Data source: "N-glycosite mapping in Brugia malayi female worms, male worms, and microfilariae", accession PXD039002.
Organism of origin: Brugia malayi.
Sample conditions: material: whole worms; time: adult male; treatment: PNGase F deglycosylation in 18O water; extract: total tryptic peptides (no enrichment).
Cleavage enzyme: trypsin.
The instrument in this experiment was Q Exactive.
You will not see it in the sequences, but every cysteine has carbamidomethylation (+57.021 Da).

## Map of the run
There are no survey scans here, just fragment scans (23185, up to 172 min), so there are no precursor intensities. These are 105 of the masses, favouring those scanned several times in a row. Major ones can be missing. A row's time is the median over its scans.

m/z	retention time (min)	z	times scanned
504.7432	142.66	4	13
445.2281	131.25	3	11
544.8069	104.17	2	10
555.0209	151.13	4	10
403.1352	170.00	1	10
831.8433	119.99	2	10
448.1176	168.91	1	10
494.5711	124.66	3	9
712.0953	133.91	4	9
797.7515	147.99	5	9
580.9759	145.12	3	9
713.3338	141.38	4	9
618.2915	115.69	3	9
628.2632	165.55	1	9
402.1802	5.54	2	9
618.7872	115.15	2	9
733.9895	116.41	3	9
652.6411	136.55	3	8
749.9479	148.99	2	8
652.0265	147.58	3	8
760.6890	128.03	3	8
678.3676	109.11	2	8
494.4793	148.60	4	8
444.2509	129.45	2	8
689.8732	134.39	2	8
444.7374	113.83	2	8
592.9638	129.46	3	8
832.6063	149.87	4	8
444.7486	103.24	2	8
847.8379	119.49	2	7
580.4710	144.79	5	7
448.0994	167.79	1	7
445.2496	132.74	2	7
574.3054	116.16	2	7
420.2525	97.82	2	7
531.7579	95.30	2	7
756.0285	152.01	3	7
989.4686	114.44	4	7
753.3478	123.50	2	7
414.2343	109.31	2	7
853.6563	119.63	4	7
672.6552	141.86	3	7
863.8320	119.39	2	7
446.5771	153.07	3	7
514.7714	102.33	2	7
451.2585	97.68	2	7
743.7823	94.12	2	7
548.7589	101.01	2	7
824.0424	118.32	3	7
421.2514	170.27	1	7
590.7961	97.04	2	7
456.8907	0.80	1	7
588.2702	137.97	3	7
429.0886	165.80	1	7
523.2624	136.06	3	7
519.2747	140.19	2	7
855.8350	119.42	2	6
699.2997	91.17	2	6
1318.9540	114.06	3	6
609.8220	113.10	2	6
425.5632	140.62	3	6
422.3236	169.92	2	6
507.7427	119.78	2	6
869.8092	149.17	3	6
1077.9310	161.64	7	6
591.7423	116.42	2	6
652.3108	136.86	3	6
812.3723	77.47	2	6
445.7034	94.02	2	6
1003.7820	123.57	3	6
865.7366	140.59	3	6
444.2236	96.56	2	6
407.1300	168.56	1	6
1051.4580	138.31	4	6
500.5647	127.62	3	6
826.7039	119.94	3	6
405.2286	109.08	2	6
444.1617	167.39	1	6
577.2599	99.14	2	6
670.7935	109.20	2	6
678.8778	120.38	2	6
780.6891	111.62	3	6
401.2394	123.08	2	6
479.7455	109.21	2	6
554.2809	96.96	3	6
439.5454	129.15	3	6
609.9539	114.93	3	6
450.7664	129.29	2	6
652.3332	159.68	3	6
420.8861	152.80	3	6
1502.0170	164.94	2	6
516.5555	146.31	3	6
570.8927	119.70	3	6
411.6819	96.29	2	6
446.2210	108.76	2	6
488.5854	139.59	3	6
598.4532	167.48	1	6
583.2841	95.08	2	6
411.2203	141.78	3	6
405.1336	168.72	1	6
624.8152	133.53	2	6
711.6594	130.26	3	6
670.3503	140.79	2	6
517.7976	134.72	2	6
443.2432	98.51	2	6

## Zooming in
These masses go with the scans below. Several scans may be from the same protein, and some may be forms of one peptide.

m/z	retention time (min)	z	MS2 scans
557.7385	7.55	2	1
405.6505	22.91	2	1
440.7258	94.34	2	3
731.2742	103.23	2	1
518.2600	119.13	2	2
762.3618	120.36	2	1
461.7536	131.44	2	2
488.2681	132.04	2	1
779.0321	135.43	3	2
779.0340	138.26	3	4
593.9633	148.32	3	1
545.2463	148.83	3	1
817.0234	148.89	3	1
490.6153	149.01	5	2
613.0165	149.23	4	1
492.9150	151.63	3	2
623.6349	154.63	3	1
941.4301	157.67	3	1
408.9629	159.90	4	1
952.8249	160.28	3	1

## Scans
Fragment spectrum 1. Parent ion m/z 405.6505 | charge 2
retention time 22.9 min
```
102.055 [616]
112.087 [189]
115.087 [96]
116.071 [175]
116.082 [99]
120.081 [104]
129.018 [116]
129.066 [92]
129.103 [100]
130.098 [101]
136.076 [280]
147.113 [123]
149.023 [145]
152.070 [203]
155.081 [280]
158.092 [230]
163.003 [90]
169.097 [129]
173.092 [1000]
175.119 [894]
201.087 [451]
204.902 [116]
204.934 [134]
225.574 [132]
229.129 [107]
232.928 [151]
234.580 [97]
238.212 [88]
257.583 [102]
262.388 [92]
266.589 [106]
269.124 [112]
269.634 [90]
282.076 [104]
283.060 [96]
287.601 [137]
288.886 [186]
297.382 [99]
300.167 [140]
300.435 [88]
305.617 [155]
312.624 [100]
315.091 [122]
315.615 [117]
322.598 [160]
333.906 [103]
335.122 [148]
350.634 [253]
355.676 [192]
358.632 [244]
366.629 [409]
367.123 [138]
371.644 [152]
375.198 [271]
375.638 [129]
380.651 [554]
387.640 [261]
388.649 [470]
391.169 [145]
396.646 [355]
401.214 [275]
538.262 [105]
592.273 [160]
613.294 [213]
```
Leading candidate: no confident match

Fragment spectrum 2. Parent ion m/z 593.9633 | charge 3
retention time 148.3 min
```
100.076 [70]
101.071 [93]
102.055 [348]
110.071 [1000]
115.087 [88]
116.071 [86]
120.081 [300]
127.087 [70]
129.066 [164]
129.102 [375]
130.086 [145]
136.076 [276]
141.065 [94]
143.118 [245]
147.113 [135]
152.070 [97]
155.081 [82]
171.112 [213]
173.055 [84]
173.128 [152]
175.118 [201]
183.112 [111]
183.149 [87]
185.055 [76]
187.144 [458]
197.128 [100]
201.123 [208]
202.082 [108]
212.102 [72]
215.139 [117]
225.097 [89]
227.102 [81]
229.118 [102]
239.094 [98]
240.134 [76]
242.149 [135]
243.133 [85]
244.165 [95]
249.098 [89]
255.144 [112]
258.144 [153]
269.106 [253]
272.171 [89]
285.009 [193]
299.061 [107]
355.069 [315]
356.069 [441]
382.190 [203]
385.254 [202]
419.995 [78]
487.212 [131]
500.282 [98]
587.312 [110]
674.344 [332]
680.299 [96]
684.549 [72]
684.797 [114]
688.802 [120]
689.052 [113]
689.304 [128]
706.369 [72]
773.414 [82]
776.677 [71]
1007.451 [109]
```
Leading candidate: unassigned

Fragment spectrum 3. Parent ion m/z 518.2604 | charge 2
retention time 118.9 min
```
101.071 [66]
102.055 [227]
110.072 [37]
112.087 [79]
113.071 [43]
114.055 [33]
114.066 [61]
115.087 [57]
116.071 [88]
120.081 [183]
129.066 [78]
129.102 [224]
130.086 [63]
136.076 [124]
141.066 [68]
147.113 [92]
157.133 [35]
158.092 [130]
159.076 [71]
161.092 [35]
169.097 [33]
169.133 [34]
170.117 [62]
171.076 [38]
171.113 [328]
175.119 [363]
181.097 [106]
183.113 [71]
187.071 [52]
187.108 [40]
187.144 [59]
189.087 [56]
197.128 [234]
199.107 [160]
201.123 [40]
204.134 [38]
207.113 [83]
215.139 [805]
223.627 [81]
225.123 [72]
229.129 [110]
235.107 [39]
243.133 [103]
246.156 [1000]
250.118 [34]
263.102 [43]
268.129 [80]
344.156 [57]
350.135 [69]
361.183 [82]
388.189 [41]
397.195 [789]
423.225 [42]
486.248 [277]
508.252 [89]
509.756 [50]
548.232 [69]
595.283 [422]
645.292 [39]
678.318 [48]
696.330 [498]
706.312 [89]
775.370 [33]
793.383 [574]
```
Leading candidate: ELPTSFDAR
Reliability: 99%
Protein: Papain family cysteine protease containing protein (A0A8L7T363)
Assigned peaks:
mz,ion
102.055,a1
112.087,imm(R-NH3)
120.081,imm(F)
158.092,y1-NH3
159.076,int DA-CO
161.092,int TS-CO
171.076,int TS-H2O
171.113,int PT-CO
175.119,y1
181.097,int PT-H2O
187.071,int DA
189.087,int TS
199.107,int PT
207.113,int SF-CO
215.139,a2
225.123,b2-H2O
229.129,y2-NH3
235.107,int SF
243.133,b2
246.156,y2
263.102,int FD
344.156,y3-NH3
350.135,int SFD
361.183,y3
388.189,y7-H2O^2
397.195,y7^2
423.225,b4-H2O
508.252,y4
548.232,int PTSFD
595.283,y5
678.318,y6-H2O
696.330,y6
775.370,y7-H2O
793.383,y7

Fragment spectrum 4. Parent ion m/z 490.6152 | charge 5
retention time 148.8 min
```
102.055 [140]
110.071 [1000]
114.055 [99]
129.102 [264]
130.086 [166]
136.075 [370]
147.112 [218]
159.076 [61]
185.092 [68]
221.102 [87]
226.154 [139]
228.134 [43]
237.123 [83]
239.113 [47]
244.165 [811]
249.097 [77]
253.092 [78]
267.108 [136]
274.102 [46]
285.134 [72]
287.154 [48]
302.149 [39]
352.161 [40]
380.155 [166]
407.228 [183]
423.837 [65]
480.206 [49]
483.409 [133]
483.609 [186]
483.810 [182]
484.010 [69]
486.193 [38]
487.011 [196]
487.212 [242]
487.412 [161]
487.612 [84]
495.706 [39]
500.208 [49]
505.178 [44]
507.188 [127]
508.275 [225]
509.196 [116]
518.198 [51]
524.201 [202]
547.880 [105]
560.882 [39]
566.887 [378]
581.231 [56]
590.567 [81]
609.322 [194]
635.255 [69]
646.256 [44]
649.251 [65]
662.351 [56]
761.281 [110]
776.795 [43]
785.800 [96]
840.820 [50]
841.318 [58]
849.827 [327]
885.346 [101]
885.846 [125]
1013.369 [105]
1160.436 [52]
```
Leading candidate: [Acetyl]-AEHEHDHDFHTGDAGAATTYPK
Reliability: 99%
Protein: Eukaryotic translation initiation factor 5A (Bm14036, A0A0I9R327)
Assigned peaks:
mz,ion
102.055,imm(E)
110.071,imm(H)
114.055,b1
129.102,y1-H2O
130.086,y1-NH3
136.075,imm(Y)
147.112,y1
159.076,int TG
221.102,int HT-H2O
226.154,y2-H2O
239.113,int HT
244.165,y2
249.097,int EH-H2O
253.092,int HD
267.108,int EH
274.102,int TGD
285.134,int FH
352.161,a3
380.155,b3
407.228,y3
487.011,parent-H2O^5
487.212,parent-NH3^5
487.412,parent-NH3^5 M+1
487.612,parent-NH3^5 M+2
505.178,int HDHD
507.188,b8^2
508.275,y4
509.196,b4
524.201,b13^3
547.880,b14^3
566.887,b15^3
590.567,b16^3
609.322,y5
646.256,b5
649.251,b10^2
662.351,y6-H2O
761.281,b6
776.795,b13-H2O^2
785.800,b13^2
840.820,b15-H2O^2
841.318,b15-H2O^2 M+1
849.827,b15^2
885.346,b16^2
885.846,b16^2 M+1
1013.369,b8
1160.436,b9

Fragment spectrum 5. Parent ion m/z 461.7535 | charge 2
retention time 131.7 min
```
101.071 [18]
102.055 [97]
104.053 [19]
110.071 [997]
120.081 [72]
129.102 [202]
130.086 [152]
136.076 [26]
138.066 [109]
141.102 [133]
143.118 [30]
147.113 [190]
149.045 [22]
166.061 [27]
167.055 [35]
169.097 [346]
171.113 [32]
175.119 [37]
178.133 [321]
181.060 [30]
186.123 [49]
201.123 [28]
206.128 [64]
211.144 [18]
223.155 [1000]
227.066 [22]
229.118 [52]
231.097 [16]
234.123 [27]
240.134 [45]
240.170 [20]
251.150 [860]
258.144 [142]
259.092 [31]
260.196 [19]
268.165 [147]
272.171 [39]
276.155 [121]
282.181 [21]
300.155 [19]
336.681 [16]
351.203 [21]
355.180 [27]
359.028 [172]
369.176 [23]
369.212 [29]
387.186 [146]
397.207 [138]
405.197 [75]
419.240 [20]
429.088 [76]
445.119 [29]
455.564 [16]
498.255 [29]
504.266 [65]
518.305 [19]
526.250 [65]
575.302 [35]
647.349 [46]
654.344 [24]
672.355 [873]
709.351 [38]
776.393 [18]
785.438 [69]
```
Leading candidate: HLPAVEEK
Reliability: 99%
Protein: Papain family cysteine protease containing protein (A0A8L7T363)
Assigned peaks:
mz,ion
102.055,imm(E)
110.071,imm(H)
129.102,y1-H2O
130.086,y1-NH3
141.102,int PA-CO
143.118,int AV-CO
147.113,y1
169.097,int PA
171.113,int AV
201.123,int VE-CO
211.144,int LP
223.155,a2
229.118,int VE
231.097,int EE-CO
251.150,b2
258.144,y2-H2O
259.092,int EE
268.165,int PAV
276.155,y2
282.181,int LPA
300.155,int AVE
336.681,y6^2
387.186,y3-H2O
397.207,int PAVE
405.197,y3
419.240,b4
504.266,y4
518.305,b5
526.250,int PAVEE
575.302,y5
647.349,b6
654.344,y6-H2O
672.355,y6
776.393,b7
785.438,y7

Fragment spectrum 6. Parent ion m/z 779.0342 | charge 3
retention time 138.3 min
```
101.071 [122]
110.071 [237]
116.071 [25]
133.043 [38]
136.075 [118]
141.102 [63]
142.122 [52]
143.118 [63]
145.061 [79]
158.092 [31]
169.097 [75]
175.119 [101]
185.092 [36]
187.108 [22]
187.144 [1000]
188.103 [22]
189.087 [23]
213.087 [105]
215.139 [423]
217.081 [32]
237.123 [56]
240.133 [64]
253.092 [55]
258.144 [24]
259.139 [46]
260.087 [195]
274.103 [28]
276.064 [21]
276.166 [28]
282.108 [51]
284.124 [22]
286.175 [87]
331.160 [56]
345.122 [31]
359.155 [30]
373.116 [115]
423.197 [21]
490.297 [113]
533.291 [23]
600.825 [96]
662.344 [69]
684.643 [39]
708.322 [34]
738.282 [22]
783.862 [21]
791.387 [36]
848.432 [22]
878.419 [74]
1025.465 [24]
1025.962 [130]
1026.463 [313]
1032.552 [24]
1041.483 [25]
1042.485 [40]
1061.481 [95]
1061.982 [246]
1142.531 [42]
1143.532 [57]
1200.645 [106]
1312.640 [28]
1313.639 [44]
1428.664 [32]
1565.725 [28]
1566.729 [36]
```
Leading candidate: TLAPDCIHDGITYSEGDTITR
Reliability: 99%
Protein: Papain family cysteine protease containing protein (A0A8L7T363)
Assigned peaks:
mz,ion
110.071,imm(H)
133.043,imm(C(cam))
136.075,imm(Y)
141.102,int AP-CO
158.092,y1-NH3
169.097,int AP
175.119,y1
185.092,int PD-CO
187.144,a2
189.087,int SE-CO
213.087,int PD
215.139,b2
217.081,int SE
253.092,int HD
259.139,y2-NH3
274.103,int SEG
276.064,int DC
276.166,y2
284.124,int APD
286.175,b3
373.116,int PDC
423.197,int IHDG
490.297,y4
662.344,y6
738.282,int PDCIHD
791.387,y7
878.419,y8
1025.465,y18^2
1041.483,y9
1142.531,y10
1143.532,y10 M+1
1312.640,y12
1313.639,y12 M+1

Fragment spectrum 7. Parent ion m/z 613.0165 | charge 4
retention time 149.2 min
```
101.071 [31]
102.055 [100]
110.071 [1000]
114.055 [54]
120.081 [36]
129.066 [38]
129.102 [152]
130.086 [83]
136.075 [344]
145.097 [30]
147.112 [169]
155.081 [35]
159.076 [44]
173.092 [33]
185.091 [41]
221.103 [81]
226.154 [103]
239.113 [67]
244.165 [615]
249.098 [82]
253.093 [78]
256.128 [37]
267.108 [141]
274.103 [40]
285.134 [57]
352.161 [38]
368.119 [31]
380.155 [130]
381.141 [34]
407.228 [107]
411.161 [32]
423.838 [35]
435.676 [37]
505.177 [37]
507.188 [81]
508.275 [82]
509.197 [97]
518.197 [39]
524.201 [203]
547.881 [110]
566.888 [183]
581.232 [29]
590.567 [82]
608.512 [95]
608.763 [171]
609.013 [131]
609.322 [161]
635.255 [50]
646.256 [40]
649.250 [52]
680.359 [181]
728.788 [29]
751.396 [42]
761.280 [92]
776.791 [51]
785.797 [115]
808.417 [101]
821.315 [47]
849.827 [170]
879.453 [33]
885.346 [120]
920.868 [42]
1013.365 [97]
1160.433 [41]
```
Same neutral mass as scan 4, at another charge and at about the same time. Shared peaks include scan 4's b15^3, b16^2, b16^3, y1, y2, y3, y4 and y5.
Leading candidate: [Acetyl]-AEHEHDHDFHTGDAGAATTYPK
Reliability: 99%
Protein: Eukaryotic translation initiation factor 5A (Bm14036, A0A0I9R327)
Assigned peaks:
mz,ion
101.071,int AG-CO
102.055,imm(E)
110.071,imm(H)
114.055,b1
120.081,imm(F)
129.066,int AG
129.102,y1-H2O
130.086,y1-NH3
136.075,imm(Y)
145.097,int AT-CO
147.112,y1
155.081,int AT-H2O
159.076,int TG
173.092,int AT
221.103,int HT-H2O
226.154,y2-H2O
239.113,int HT
244.165,y2
249.098,int EH-H2O
253.093,int HD
267.108,int EH
274.103,int TGD
285.134,int FH
352.161,a3
368.119,int DHD
380.155,b3
381.141,b6^2
407.228,y3
411.161,int HTGD
505.177,int HDHD
507.188,b8^2
508.275,y4
509.197,b4
524.201,b13^3
547.881,b14^3
566.888,b15^3
590.567,b16^3
608.512,parent-H2O^4
608.763,parent-NH3^4
609.013,parent-NH3^4 M+1
609.322,y5
646.256,b5
649.250,b10^2
680.359,y6
751.396,y7
761.280,b6
776.791,b13-H2O^2
785.797,b13^2
808.417,y8
821.315,b14^2
849.827,b15^2
879.453,y9
885.346,b16^2
920.868,b17^2
1013.365,b8
1160.433,b9

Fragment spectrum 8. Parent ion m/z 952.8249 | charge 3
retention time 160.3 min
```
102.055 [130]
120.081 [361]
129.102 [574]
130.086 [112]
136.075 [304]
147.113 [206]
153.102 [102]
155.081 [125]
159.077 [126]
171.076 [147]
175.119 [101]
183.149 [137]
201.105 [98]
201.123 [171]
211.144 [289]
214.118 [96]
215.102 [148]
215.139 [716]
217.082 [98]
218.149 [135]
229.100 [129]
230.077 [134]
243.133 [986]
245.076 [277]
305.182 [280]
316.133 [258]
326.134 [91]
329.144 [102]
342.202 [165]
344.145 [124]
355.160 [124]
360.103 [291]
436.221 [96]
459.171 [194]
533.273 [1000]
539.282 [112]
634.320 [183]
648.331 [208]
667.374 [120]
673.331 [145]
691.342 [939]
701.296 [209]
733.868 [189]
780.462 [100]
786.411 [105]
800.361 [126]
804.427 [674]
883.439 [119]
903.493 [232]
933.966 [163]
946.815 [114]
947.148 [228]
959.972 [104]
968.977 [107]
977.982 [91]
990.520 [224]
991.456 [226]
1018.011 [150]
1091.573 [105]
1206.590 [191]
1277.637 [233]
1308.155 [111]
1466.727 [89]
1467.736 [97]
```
Leading candidate: IEVDEDVKPLVNDLADTSVLGTPMSAK
Reliability: 99%
Protein: Bm14022 (Bm14022, A0A1P6BMR6)
Assigned peaks:
mz,ion
102.055,imm(E)
129.102,y1-H2O
130.086,y1-NH3
147.113,y1
159.077,int GT
183.149,int PL-CO
201.105,int PM-CO
201.123,y2-NH3
211.144,int PL
214.118,int VN
215.102,int VD
215.139,a2
217.082,int DT
218.149,y2
229.100,int PM
230.077,int ND
243.133,b2
245.076,int DE
305.182,y3
316.133,int PMS
326.134,int EVD-H2O
329.144,int VND
342.202,b3
344.145,int EVD
360.103,int DED
436.221,y4
459.171,int VDED
533.273,y5
539.282,int PLVND
634.320,y6
673.331,y7-H2O
691.342,y7
701.296,b6
733.868,b13^2
786.411,y8-H2O
800.361,b7
804.427,y8
883.439,b16^2
903.493,y9
933.966,b17^2
946.815,parent-H2O^3
947.148,parent-NH3^3
968.977,b18-NH3^2
990.520,y10
1018.011,b19-H2O^2
1091.573,y11
1206.590,y12
1277.637,y13
1466.727,b13
1467.736,b13 M+1

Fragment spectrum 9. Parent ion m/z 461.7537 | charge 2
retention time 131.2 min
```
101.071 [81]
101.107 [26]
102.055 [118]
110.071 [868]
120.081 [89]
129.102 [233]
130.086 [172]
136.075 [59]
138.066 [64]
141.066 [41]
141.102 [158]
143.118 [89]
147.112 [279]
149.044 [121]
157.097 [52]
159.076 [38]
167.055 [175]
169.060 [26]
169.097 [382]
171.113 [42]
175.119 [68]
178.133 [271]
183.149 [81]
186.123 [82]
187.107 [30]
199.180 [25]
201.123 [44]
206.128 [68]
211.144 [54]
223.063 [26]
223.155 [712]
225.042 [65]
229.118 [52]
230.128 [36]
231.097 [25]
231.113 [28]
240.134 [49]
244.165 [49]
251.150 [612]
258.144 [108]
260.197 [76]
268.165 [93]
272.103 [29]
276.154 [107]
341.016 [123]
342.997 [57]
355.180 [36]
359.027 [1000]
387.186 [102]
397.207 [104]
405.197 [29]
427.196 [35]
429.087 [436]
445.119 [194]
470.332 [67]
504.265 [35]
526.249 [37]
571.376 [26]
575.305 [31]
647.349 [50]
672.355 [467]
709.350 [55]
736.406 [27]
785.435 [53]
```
The same precursor as scan 5. The peaks in common include that scan's b6, y1, y2, y3, y4, y5, y6 and y7.
Leading candidate: HLPAVEEK
Reliability: 99%
Protein: Papain family cysteine protease containing protein (A0A8L7T363)
Assigned peaks:
mz,ion
101.107,imm(K)
102.055,imm(E)
110.071,imm(H)
129.102,y1-H2O
130.086,y1-NH3
141.102,int PA-CO
143.118,int AV-CO
147.112,y1
169.097,int PA
171.113,int AV
183.149,int LP-CO
201.123,int VE-CO
211.144,int LP
223.155,a2
229.118,int VE
251.150,b2
258.144,y2-H2O
268.165,int PAV
276.154,y2
387.186,y3-H2O
397.207,int PAVE
405.197,y3
504.265,y4
526.249,int PAVEE
575.305,y5
647.349,b6
672.355,y6
785.435,y7

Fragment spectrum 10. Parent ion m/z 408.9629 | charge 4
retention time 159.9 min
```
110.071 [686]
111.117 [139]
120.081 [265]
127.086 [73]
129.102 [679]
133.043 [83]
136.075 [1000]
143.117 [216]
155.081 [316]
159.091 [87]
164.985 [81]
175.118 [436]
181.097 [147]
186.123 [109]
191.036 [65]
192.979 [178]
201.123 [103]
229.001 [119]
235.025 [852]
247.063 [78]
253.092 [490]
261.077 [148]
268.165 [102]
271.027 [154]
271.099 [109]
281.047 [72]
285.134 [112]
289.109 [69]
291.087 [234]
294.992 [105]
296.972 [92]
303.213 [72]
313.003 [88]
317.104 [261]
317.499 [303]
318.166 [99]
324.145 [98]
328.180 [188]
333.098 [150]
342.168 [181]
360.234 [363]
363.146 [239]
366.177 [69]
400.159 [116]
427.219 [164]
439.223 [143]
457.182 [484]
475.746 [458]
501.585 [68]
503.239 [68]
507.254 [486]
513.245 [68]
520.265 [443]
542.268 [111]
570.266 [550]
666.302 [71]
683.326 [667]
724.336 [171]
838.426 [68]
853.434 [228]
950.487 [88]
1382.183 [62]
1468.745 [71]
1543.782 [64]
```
Leading candidate: IGFHDIPGIYCGKR
Reliability: 99%
Protein: Papain family cysteine protease containing protein (A0A8L7T363)
Assigned peaks:
mz,ion
110.071,imm(H)
120.081,imm(F)
127.086,int PG-CO
133.043,imm(C(cam))
136.075,imm(Y)
143.117,a2
155.081,int PG
175.118,y1
186.123,int GK
253.092,int HD
268.165,int IPG
285.134,int FH
303.213,y2
317.499,y8^3
342.168,y5^2
360.234,y3
366.177,int HDI
400.159,int FHD
427.219,y7^2
439.223,y11^3
457.182,int GFHD
475.746,y8^2
503.239,y4-NH3
507.254,y13^3
513.245,int FHDI
520.265,y4
542.268,a5
570.266,b5
666.302,y5-NH3
683.326,y5
853.434,y7
950.487,y8

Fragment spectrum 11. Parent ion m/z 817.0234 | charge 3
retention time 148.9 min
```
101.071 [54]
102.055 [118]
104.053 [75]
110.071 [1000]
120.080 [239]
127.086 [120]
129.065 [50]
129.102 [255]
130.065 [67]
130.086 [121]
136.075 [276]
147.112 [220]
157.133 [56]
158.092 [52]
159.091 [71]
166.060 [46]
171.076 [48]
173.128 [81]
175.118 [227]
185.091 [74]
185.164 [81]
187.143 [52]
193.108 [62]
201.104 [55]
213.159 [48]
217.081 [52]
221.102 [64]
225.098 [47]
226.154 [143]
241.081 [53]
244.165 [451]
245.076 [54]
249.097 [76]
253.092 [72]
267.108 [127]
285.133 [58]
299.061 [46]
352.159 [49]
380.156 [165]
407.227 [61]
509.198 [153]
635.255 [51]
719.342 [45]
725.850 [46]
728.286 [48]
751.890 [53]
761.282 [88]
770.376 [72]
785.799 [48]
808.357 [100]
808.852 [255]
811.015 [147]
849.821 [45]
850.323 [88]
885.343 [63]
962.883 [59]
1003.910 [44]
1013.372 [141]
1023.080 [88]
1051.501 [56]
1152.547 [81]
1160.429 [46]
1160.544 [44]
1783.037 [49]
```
The same neutral mass as scan 4, in a different charge state and at about the same time. The peaks in common include that scan's b8, b9, b13^2, b15^2, b16^2, y1, y2 and y3.
Leading candidate: [Acetyl]-AEHEHDHDFHTGDAGAATTYPK
Reliability: 99%
Protein: Eukaryotic translation initiation factor 5A (Bm14036, A0A0I9R327)
Assigned peaks:
mz,ion
101.071,int AG-CO
102.055,imm(E)
110.071,imm(H)
120.080,imm(F)
129.065,int AG
129.102,y1-H2O
130.086,y1-NH3
136.075,imm(Y)
147.112,y1
225.098,int HD-CO
226.154,y2-H2O
244.165,y2
249.097,int EH-H2O
253.092,int HD
267.108,int EH
285.133,int FH
352.159,a3
380.156,b3
407.227,y3
509.198,b4
728.286,b12^2
761.282,b6
785.799,b13^2
811.015,parent-H2O^3
849.821,b15^2
850.323,b15^2 M+1
885.343,b16^2
1013.372,b8
1051.501,y11
1152.547,y12
1160.429,b9

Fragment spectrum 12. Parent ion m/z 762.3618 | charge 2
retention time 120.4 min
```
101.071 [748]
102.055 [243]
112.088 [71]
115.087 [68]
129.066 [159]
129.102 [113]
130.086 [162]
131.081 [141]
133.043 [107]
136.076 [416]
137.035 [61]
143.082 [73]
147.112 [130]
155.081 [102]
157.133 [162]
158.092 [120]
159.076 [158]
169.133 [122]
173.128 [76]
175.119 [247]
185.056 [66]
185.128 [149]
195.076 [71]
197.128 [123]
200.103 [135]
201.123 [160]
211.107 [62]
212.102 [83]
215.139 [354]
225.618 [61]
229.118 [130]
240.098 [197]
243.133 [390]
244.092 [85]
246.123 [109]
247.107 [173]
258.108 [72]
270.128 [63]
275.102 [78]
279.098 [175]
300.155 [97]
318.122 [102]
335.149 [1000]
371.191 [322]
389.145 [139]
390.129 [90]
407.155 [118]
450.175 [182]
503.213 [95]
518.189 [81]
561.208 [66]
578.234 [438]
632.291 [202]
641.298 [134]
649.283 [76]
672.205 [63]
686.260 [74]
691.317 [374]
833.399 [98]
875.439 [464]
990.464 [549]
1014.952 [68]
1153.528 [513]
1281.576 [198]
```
Leading candidate: LEQYDLAIQDCR
Reliability: 99%
Protein: BMA-SGT-1 (bma-sgt-1, A0A0H5S8D1)
Assigned peaks:
mz,ion
101.071,imm(Q)
102.055,imm(E)
112.088,imm(R-NH3)
133.043,imm(C(cam))
136.076,imm(Y)
157.133,int LA-CO
158.092,y1-NH3
175.119,y1
185.128,int LA
201.123,int DL-CO
215.139,a2
229.118,int DL
240.098,int EQ-H2O
243.133,b2
244.092,int QD
258.108,int EQ
279.098,int YD
300.155,int DLA
318.122,y2-NH3
335.149,y2
371.191,b3
407.155,int QYD
450.175,y3
561.208,y4-NH3
578.234,y4
632.291,y10-H2O^2
641.298,y10^2
649.283,b5
691.317,y5
833.399,b7
875.439,y7
990.464,y8
1153.528,y9
1281.576,y10

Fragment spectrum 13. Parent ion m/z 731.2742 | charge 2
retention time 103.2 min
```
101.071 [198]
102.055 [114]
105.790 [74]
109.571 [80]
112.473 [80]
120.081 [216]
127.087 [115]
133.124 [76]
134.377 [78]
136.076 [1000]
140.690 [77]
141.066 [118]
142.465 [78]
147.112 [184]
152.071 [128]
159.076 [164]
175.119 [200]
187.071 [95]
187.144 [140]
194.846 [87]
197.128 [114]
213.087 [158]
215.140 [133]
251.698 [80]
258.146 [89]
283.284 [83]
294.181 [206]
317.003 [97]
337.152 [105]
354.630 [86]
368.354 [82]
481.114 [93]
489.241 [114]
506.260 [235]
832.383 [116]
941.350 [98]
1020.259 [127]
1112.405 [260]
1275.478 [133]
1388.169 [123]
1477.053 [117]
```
Leading candidate: GEYGNDCCPDFK
Reliability: 99%
Protein: Papain family cysteine protease containing protein (A0A8L7T363)
Assigned peaks:
mz,ion
102.055,imm(E)
120.081,imm(F)
136.076,imm(Y)
147.112,y1
159.076,a2
187.071,b2
213.087,int PD
294.181,y2
506.260,y4
941.350,y7
1112.405,y9
1275.478,y10

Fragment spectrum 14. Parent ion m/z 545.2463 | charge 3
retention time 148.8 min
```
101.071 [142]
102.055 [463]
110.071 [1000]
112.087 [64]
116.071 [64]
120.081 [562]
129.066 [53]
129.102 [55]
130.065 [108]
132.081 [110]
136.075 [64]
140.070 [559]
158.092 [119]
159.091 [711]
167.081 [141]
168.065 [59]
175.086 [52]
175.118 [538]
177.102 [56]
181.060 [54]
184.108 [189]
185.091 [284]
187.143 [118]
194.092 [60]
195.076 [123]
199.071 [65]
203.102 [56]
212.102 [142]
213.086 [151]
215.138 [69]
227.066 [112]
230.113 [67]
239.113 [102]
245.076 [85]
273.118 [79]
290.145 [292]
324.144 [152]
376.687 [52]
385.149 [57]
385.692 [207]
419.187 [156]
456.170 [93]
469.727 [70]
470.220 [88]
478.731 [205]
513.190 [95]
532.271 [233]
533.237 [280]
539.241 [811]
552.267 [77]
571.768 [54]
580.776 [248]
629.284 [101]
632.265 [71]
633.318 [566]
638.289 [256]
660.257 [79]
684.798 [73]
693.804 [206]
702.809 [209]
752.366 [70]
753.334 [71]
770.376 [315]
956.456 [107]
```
Leading candidate: QTEDGFWHTIEDR
Reliability: 99%
Protein: Ubiquitin-like domain-containing protein (Bma-elb-1, A0A4E9F7E9)
Assigned peaks:
mz,ion
101.071,a1
102.055,imm(E)
110.071,imm(H)
112.087,imm(R-NH3)
120.081,imm(F)
158.092,y1-NH3
159.091,imm(W)
175.118,y1
187.143,int TI-CO
212.102,b2-H2O
213.086,b2-NH3
215.138,int TI
227.066,int ED-H2O
230.113,b2
239.113,int HT
245.076,int ED
273.118,y2-NH3
290.145,y2
324.144,int WH
376.687,y6-H2O^2
385.692,y6^2
419.187,y3
456.170,b4-H2O
469.727,y7-H2O^2
470.220,y7-NH3^2
478.731,y7^2
513.190,b5-H2O
532.271,y4
539.241,parent-H2O^3
552.267,y8^2
571.768,y9-H2O^2
580.776,y9^2
629.284,y10-H2O^2
633.318,y5
638.289,y10^2
660.257,b6-H2O
693.804,y11-H2O^2
702.809,y11^2
752.366,y6-H2O
753.334,y12^2
770.376,y6
956.456,y7

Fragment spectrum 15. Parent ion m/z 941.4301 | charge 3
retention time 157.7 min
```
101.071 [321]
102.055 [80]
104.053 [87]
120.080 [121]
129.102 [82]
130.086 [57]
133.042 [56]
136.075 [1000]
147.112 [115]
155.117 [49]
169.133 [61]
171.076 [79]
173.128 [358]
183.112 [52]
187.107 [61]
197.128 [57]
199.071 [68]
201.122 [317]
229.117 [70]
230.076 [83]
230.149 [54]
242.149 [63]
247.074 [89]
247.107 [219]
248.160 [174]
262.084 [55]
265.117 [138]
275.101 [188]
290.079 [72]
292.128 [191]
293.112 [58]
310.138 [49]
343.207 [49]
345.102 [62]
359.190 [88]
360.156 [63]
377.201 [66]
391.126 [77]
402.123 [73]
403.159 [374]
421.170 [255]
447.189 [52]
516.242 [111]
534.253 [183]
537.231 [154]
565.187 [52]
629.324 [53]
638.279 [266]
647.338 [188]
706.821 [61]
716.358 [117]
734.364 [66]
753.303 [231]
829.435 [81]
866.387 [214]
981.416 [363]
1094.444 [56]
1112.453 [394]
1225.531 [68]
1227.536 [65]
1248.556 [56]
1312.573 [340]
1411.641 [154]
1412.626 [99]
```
Leading candidate: EYQLLSINDDGYVSLMDLDTCETK
Reliability: 99%
Protein: Eukaryotic translation initiation factor 5A (Bm14036, A0A0I9R327)
Assigned peaks:
mz,ion
101.071,imm(Q)
102.055,a1
104.053,imm(M)
129.102,y1-H2O
130.086,y1-NH3
133.042,imm(C(cam))
136.075,imm(Y)
147.112,y1
173.128,int LS-CO
183.112,int LS-H2O
187.107,int VS
201.122,int LS
229.117,int DL
230.076,int ND
230.149,y2-H2O
242.149,int QL
247.074,int MD
248.160,y2
262.084,int TC
265.117,a2
275.101,b2-H2O
290.079,int CE
292.128,int YQ
293.112,b2
345.102,int NDD
359.190,y3-H2O
360.156,int LMD
377.201,y3
391.126,int TCE
402.123,int NDDG
403.159,b3-H2O
421.170,b3
447.189,int SLMD
516.242,b4-H2O
534.253,b4
537.231,y4
629.324,b5-H2O
638.279,y5
647.338,b5
716.358,b6-H2O
734.364,b6
753.303,y6
829.435,b7-H2O
866.387,y7
981.416,y8
1094.444,y9-H2O
1112.453,y9
1225.531,y10
1312.573,y11
1411.641,b12

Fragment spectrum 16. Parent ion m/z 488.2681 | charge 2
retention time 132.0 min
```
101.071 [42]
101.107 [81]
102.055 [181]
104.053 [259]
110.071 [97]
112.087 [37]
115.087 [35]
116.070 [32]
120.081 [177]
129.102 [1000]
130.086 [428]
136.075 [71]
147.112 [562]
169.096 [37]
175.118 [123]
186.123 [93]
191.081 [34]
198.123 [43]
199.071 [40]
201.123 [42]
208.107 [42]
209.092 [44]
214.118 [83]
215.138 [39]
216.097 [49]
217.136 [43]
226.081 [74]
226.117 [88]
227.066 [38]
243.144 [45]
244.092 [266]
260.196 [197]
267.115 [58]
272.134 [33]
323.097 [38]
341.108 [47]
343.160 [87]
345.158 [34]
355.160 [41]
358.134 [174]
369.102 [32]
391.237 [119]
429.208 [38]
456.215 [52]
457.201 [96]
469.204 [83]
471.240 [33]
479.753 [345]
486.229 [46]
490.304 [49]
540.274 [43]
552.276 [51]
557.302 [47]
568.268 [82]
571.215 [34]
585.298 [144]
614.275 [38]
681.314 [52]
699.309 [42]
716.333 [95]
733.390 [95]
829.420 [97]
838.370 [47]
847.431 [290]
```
Leading candidate: KNENVMLK
Reliability: 99%
Protein: Eukaryotic translation initiation factor 5A (Bm14036, A0A0I9R327)
Assigned peaks:
mz,ion
101.107,a1
102.055,imm(E)
104.053,imm(M)
129.102,y1-H2O
130.086,y1-NH3
147.112,y1
186.123,int NV-CO
214.118,int NV
216.097,int NE-CO
226.081,int NE-H2O
226.117,b2-NH3
243.144,b2
244.092,int NE
260.196,y2
343.160,int ENV
345.158,int NVM
355.160,b3-NH3
358.134,int NEN
391.237,y3
457.201,int NENV
469.204,b4-NH3
479.753,parent-NH3^2
486.229,b4
490.304,y4
557.302,a5
568.268,b5-NH3
585.298,b5
699.309,b6-NH3
716.333,b6
733.390,y6
829.420,b7
847.431,y7

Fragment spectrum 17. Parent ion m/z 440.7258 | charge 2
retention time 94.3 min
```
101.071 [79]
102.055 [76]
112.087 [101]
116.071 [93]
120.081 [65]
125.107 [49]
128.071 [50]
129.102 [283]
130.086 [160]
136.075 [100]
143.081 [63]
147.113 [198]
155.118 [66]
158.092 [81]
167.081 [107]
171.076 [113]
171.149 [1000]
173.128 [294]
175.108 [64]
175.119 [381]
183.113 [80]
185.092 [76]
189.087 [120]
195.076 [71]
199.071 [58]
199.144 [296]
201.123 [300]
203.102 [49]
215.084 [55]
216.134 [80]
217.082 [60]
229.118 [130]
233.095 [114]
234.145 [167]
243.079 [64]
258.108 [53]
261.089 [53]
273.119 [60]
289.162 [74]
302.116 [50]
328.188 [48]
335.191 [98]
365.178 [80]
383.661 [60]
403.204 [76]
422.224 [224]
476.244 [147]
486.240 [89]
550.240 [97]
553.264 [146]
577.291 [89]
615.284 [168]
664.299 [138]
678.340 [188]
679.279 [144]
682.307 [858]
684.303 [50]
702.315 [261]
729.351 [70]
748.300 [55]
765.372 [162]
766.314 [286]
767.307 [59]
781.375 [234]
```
Leading candidate: VVEMSTSK
Reliability: 99%
Protein: Eukaryotic translation initiation factor 5A (Bm14036, A0A0I9R327)
Assigned peaks:
mz,ion
102.055,imm(E)
129.102,y1-H2O
130.086,y1-NH3
147.113,y1
171.149,a2
199.144,b2
203.102,y4-NH3^2
216.134,y2-H2O
234.145,y2
328.188,b3
335.191,y3
422.224,y4
553.264,y5
664.299,y6-H2O
682.307,y6
781.375,y7

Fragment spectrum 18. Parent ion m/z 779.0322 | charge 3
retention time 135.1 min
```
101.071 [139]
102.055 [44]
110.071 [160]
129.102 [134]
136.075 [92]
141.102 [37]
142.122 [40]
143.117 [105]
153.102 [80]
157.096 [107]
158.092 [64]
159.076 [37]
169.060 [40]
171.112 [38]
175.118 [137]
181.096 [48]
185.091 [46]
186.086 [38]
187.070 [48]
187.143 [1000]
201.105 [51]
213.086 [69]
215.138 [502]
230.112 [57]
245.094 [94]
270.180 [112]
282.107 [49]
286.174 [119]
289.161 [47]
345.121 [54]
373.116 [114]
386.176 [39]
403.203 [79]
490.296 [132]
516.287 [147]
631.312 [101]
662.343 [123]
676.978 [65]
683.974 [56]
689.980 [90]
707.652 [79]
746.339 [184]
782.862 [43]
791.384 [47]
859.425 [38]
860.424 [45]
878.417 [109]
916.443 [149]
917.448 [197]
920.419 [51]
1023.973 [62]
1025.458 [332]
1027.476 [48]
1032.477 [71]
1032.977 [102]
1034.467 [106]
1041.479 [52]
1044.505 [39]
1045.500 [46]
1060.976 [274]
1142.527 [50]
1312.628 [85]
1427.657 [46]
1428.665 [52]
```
The same precursor as scan 6, but 3 min earlier. Shared peaks include that scan's y4, y6, y7, y8, y9, y10, y12 and y18^2.
Leading candidate: TLAPDCIHDGITYSEGDTITR
Reliability: 99%
Protein: Papain family cysteine protease containing protein (A0A8L7T363)
Assigned peaks:
mz,ion
102.055,imm(E)
110.071,imm(H)
136.075,imm(Y)
143.117,int GI-CO
158.092,y1-NH3
159.076,int EG-CO
169.060,int EG-H2O
171.112,int GI
175.118,y1
185.091,int PD-CO
187.070,int EG
187.143,a2
213.086,int PD
215.138,b2
286.174,b3
373.116,int PDC
490.296,y4
662.343,y6
683.974,y18^3
707.652,y19^3
782.862,y14^2
791.384,y7
878.417,y8
1025.458,y18^2
1041.479,y9
1060.976,y19^2
1142.527,y10
1312.628,y12
1427.657,y13
1428.665,y13 M+1
Probably mixed in: GVIPM[Oxidation]AGTVGEGTTQGLDDLNNR, charge 3, m/z 777.71; its peaks: b2 157.096, b3 270.180, y2 289.161, y3 403.203, y4 516.287, y5 631.312, y6 746.339, y7 859.425, y8 916.443, y9 1044.505

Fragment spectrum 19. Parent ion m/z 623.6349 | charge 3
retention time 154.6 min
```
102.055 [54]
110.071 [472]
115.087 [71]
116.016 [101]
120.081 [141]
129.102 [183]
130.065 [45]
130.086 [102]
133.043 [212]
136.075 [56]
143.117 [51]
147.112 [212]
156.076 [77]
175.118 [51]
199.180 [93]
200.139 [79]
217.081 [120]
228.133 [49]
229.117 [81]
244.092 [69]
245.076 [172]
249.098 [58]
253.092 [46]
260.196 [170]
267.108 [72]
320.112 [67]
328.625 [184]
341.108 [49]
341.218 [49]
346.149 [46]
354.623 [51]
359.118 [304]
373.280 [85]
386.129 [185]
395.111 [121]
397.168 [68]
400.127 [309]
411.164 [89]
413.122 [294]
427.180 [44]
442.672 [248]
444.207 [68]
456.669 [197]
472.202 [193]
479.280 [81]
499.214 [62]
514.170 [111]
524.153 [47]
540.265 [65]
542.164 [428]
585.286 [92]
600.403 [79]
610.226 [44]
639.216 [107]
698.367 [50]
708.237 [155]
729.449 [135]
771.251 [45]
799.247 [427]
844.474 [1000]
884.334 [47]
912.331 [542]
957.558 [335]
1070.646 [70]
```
Leading candidate: CDHEPCLIDENLLLK
Reliability: 99%
Protein: Papain family cysteine protease containing protein (A0A8L7T363)
Assigned peaks:
mz,ion
102.055,imm(E)
110.071,imm(H)
129.102,y1-H2O
130.086,y1-NH3
133.043,a1
147.112,y1
200.139,int NL-CO
217.081,int DE-CO
228.133,int NL
229.117,int ID
244.092,int EN
245.076,int DE
249.098,int HE-H2O
253.092,int DH
260.196,y2
267.108,int HE
320.112,b5^2
341.108,int DEN-H2O
341.218,int NLL
359.118,int DEN
373.280,y3
395.111,b3-H2O
400.127,b6^2
413.122,b3
456.669,b7^2
472.202,int IDEN
479.280,y8^2
514.170,a4
524.153,b4-H2O
542.164,b4
600.403,y5
639.216,b5
729.449,y6
771.251,a6
799.247,b6
844.474,y7
884.334,a7
912.331,b7
957.558,y8
1070.646,y9

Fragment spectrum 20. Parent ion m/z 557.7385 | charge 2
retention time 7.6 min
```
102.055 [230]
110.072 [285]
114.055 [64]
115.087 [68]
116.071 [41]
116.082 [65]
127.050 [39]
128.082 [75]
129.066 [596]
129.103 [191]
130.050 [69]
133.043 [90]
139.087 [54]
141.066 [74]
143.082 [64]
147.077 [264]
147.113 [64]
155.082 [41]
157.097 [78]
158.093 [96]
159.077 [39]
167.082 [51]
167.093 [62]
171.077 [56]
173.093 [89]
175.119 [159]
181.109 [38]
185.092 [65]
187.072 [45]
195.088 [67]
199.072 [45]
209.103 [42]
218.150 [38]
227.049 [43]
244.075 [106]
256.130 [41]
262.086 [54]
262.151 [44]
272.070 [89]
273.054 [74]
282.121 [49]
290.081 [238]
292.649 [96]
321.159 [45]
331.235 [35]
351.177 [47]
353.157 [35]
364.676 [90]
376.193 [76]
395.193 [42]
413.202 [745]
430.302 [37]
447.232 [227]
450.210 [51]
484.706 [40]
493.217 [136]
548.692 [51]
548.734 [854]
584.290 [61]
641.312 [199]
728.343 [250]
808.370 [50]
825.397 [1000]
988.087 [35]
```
Leading candidate: ECPSGHANSR
Reliability: 99%
Protein: Papain family cysteine protease containing protein (A0A8L7T363)
Assigned peaks:
mz,ion
102.055,a1
110.072,imm(H)
133.043,imm(C(cam))
157.097,int PS-CO
158.093,y1-NH3
167.082,int PS-H2O
167.093,int GH-CO
175.119,y1
181.109,int HA-CO
185.092,int PS
195.088,int GH
209.103,int HA
262.086,a2
262.151,y2
272.070,b2-H2O
282.121,int SGH
290.081,b2
292.649,y5^2
321.159,y6^2
353.157,int SGHA
364.676,y7^2
376.193,y3
413.202,y8^2
447.232,y4
450.210,int PSGHA
484.706,y9-NH3^2
493.217,y9^2
548.734,parent-H2O^2
584.290,y5
641.312,y6
728.343,y7
808.370,y8-NH3
825.397,y8

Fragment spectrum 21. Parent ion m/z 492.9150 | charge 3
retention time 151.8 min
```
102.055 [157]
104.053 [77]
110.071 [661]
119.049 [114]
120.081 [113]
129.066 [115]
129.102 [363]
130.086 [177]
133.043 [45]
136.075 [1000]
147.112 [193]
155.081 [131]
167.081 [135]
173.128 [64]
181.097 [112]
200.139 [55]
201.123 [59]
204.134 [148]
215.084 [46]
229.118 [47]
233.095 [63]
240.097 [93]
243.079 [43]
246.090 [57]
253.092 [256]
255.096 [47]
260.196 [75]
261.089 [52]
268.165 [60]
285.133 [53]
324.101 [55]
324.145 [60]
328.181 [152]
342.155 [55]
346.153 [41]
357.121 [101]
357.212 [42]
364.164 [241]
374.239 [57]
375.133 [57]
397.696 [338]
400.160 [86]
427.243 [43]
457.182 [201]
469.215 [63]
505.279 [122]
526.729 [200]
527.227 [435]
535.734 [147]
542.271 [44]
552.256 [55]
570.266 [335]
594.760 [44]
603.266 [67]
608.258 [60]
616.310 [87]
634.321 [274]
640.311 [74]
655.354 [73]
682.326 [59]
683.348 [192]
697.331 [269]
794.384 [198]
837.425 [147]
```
Compared with scan 10, this peptide measures about 156.10 Da lighter. Shared peaks include scan 10's b5. Shifted by that mass: that scan's y2 to 147.112 (y1 here), y3 to 204.134 (y2 here), y4 to 364.164 (y3 here), y5 to 527.227 (y4 here), y7 to 697.331 (y6 here).
Leading candidate: IGFHDIPGIYCGK
Reliability: 99%
Protein: Papain family cysteine protease containing protein (A0A8L7T363)
Assigned peaks:
mz,ion
110.071,imm(H)
120.081,imm(F)
129.102,y1-H2O
130.086,y1-NH3
133.043,imm(C(cam))
136.075,imm(Y)
147.112,y1
155.081,int PG
201.123,int DI-CO
204.134,y2
229.118,int DI
253.092,int HD
268.165,int IPG
285.133,int FH
324.101,int YC
342.155,int GFH
346.153,y3-H2O
364.164,y3
397.696,y7^2
400.160,int FHD
457.182,int GFHD
527.227,y4
542.271,a5
552.256,b5-H2O
570.266,b5
640.311,y5
655.354,a6
682.326,y12^2
683.348,b6
697.331,y6
794.384,y7
837.425,b8

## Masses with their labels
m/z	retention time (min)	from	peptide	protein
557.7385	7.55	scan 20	ECPSGHANSR	Papain family cysteine protease containing protein (A0A8L7T363)
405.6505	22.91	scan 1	not assigned	-
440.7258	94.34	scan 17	VVEMSTSK	Eukaryotic translation initiation factor 5A (A0A0I9R327)
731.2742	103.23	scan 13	GEYGNDCCPDFK	Papain family cysteine protease containing protein (A0A8L7T363)
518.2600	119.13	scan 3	ELPTSFDAR	Papain family cysteine protease containing protein (A0A8L7T363)
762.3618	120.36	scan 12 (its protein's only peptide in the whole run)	LEQYDLAIQDCR	bma-sgt-1 (rests on one peptide)
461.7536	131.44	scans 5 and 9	HLPAVEEK	Papain family cysteine protease containing protein (A0A8L7T363)
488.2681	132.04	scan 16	KNENVMLK	Eukaryotic translation initiation factor 5A (A0A0I9R327)
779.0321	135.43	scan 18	TLAPDCIHDGITYSEGDTITR	Papain family cysteine protease containing protein (A0A8L7T363)
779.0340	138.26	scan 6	TLAPDCIHDGITYSEGDTITR	Papain family cysteine protease containing protein (A0A8L7T363)
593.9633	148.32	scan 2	not assigned	-
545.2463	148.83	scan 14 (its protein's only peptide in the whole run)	QTEDGFWHTIEDR	Bma-elb-1 (rests on one peptide)
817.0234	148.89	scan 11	[Acetyl]-AEHEHDHDFHTGDAGAATTYPK	Eukaryotic translation initiation factor 5A (A0A0I9R327)
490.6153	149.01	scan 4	[Acetyl]-AEHEHDHDFHTGDAGAATTYPK	Eukaryotic translation initiation factor 5A (A0A0I9R327)
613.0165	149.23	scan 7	[Acetyl]-AEHEHDHDFHTGDAGAATTYPK	Eukaryotic translation initiation factor 5A (A0A0I9R327)
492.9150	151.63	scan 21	IGFHDIPGIYCGK	Papain family cysteine protease containing protein (A0A8L7T363)
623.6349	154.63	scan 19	CDHEPCLIDENLLLK	Papain family cysteine protease containing protein (A0A8L7T363)
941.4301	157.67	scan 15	EYQLLSINDDGYVSLMDLDTCETK	Eukaryotic translation initiation factor 5A (A0A0I9R327)
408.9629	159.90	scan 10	IGFHDIPGIYCGKR	Papain family cysteine protease containing protein (A0A8L7T363)
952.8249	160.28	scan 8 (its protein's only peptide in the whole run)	IEVDEDVKPLVNDLADTSVLGTPMSAK	Bm14022 (A0A1P6BMR6) (rests on one peptide)

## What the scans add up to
- Scans 3, 5, 6, 9, 10, 13, 18, 19, 20 and 21: 8 peptides of Papain family cysteine protease containing protein (A0A8L7T363). These scans cover residues 23-36, 67-78, 87-107, 121-135, 185-193, 301-310 and 357-364 of its 447 residues.
- Scans 4, 7, 11, 15, 16 and 17: 4 peptides of Eukaryotic translation initiation factor 5A (Bm14036, A0A0I9R327). These scans cover residues 2-23, 30-37, 43-50 and 91-114 of its 164 residues.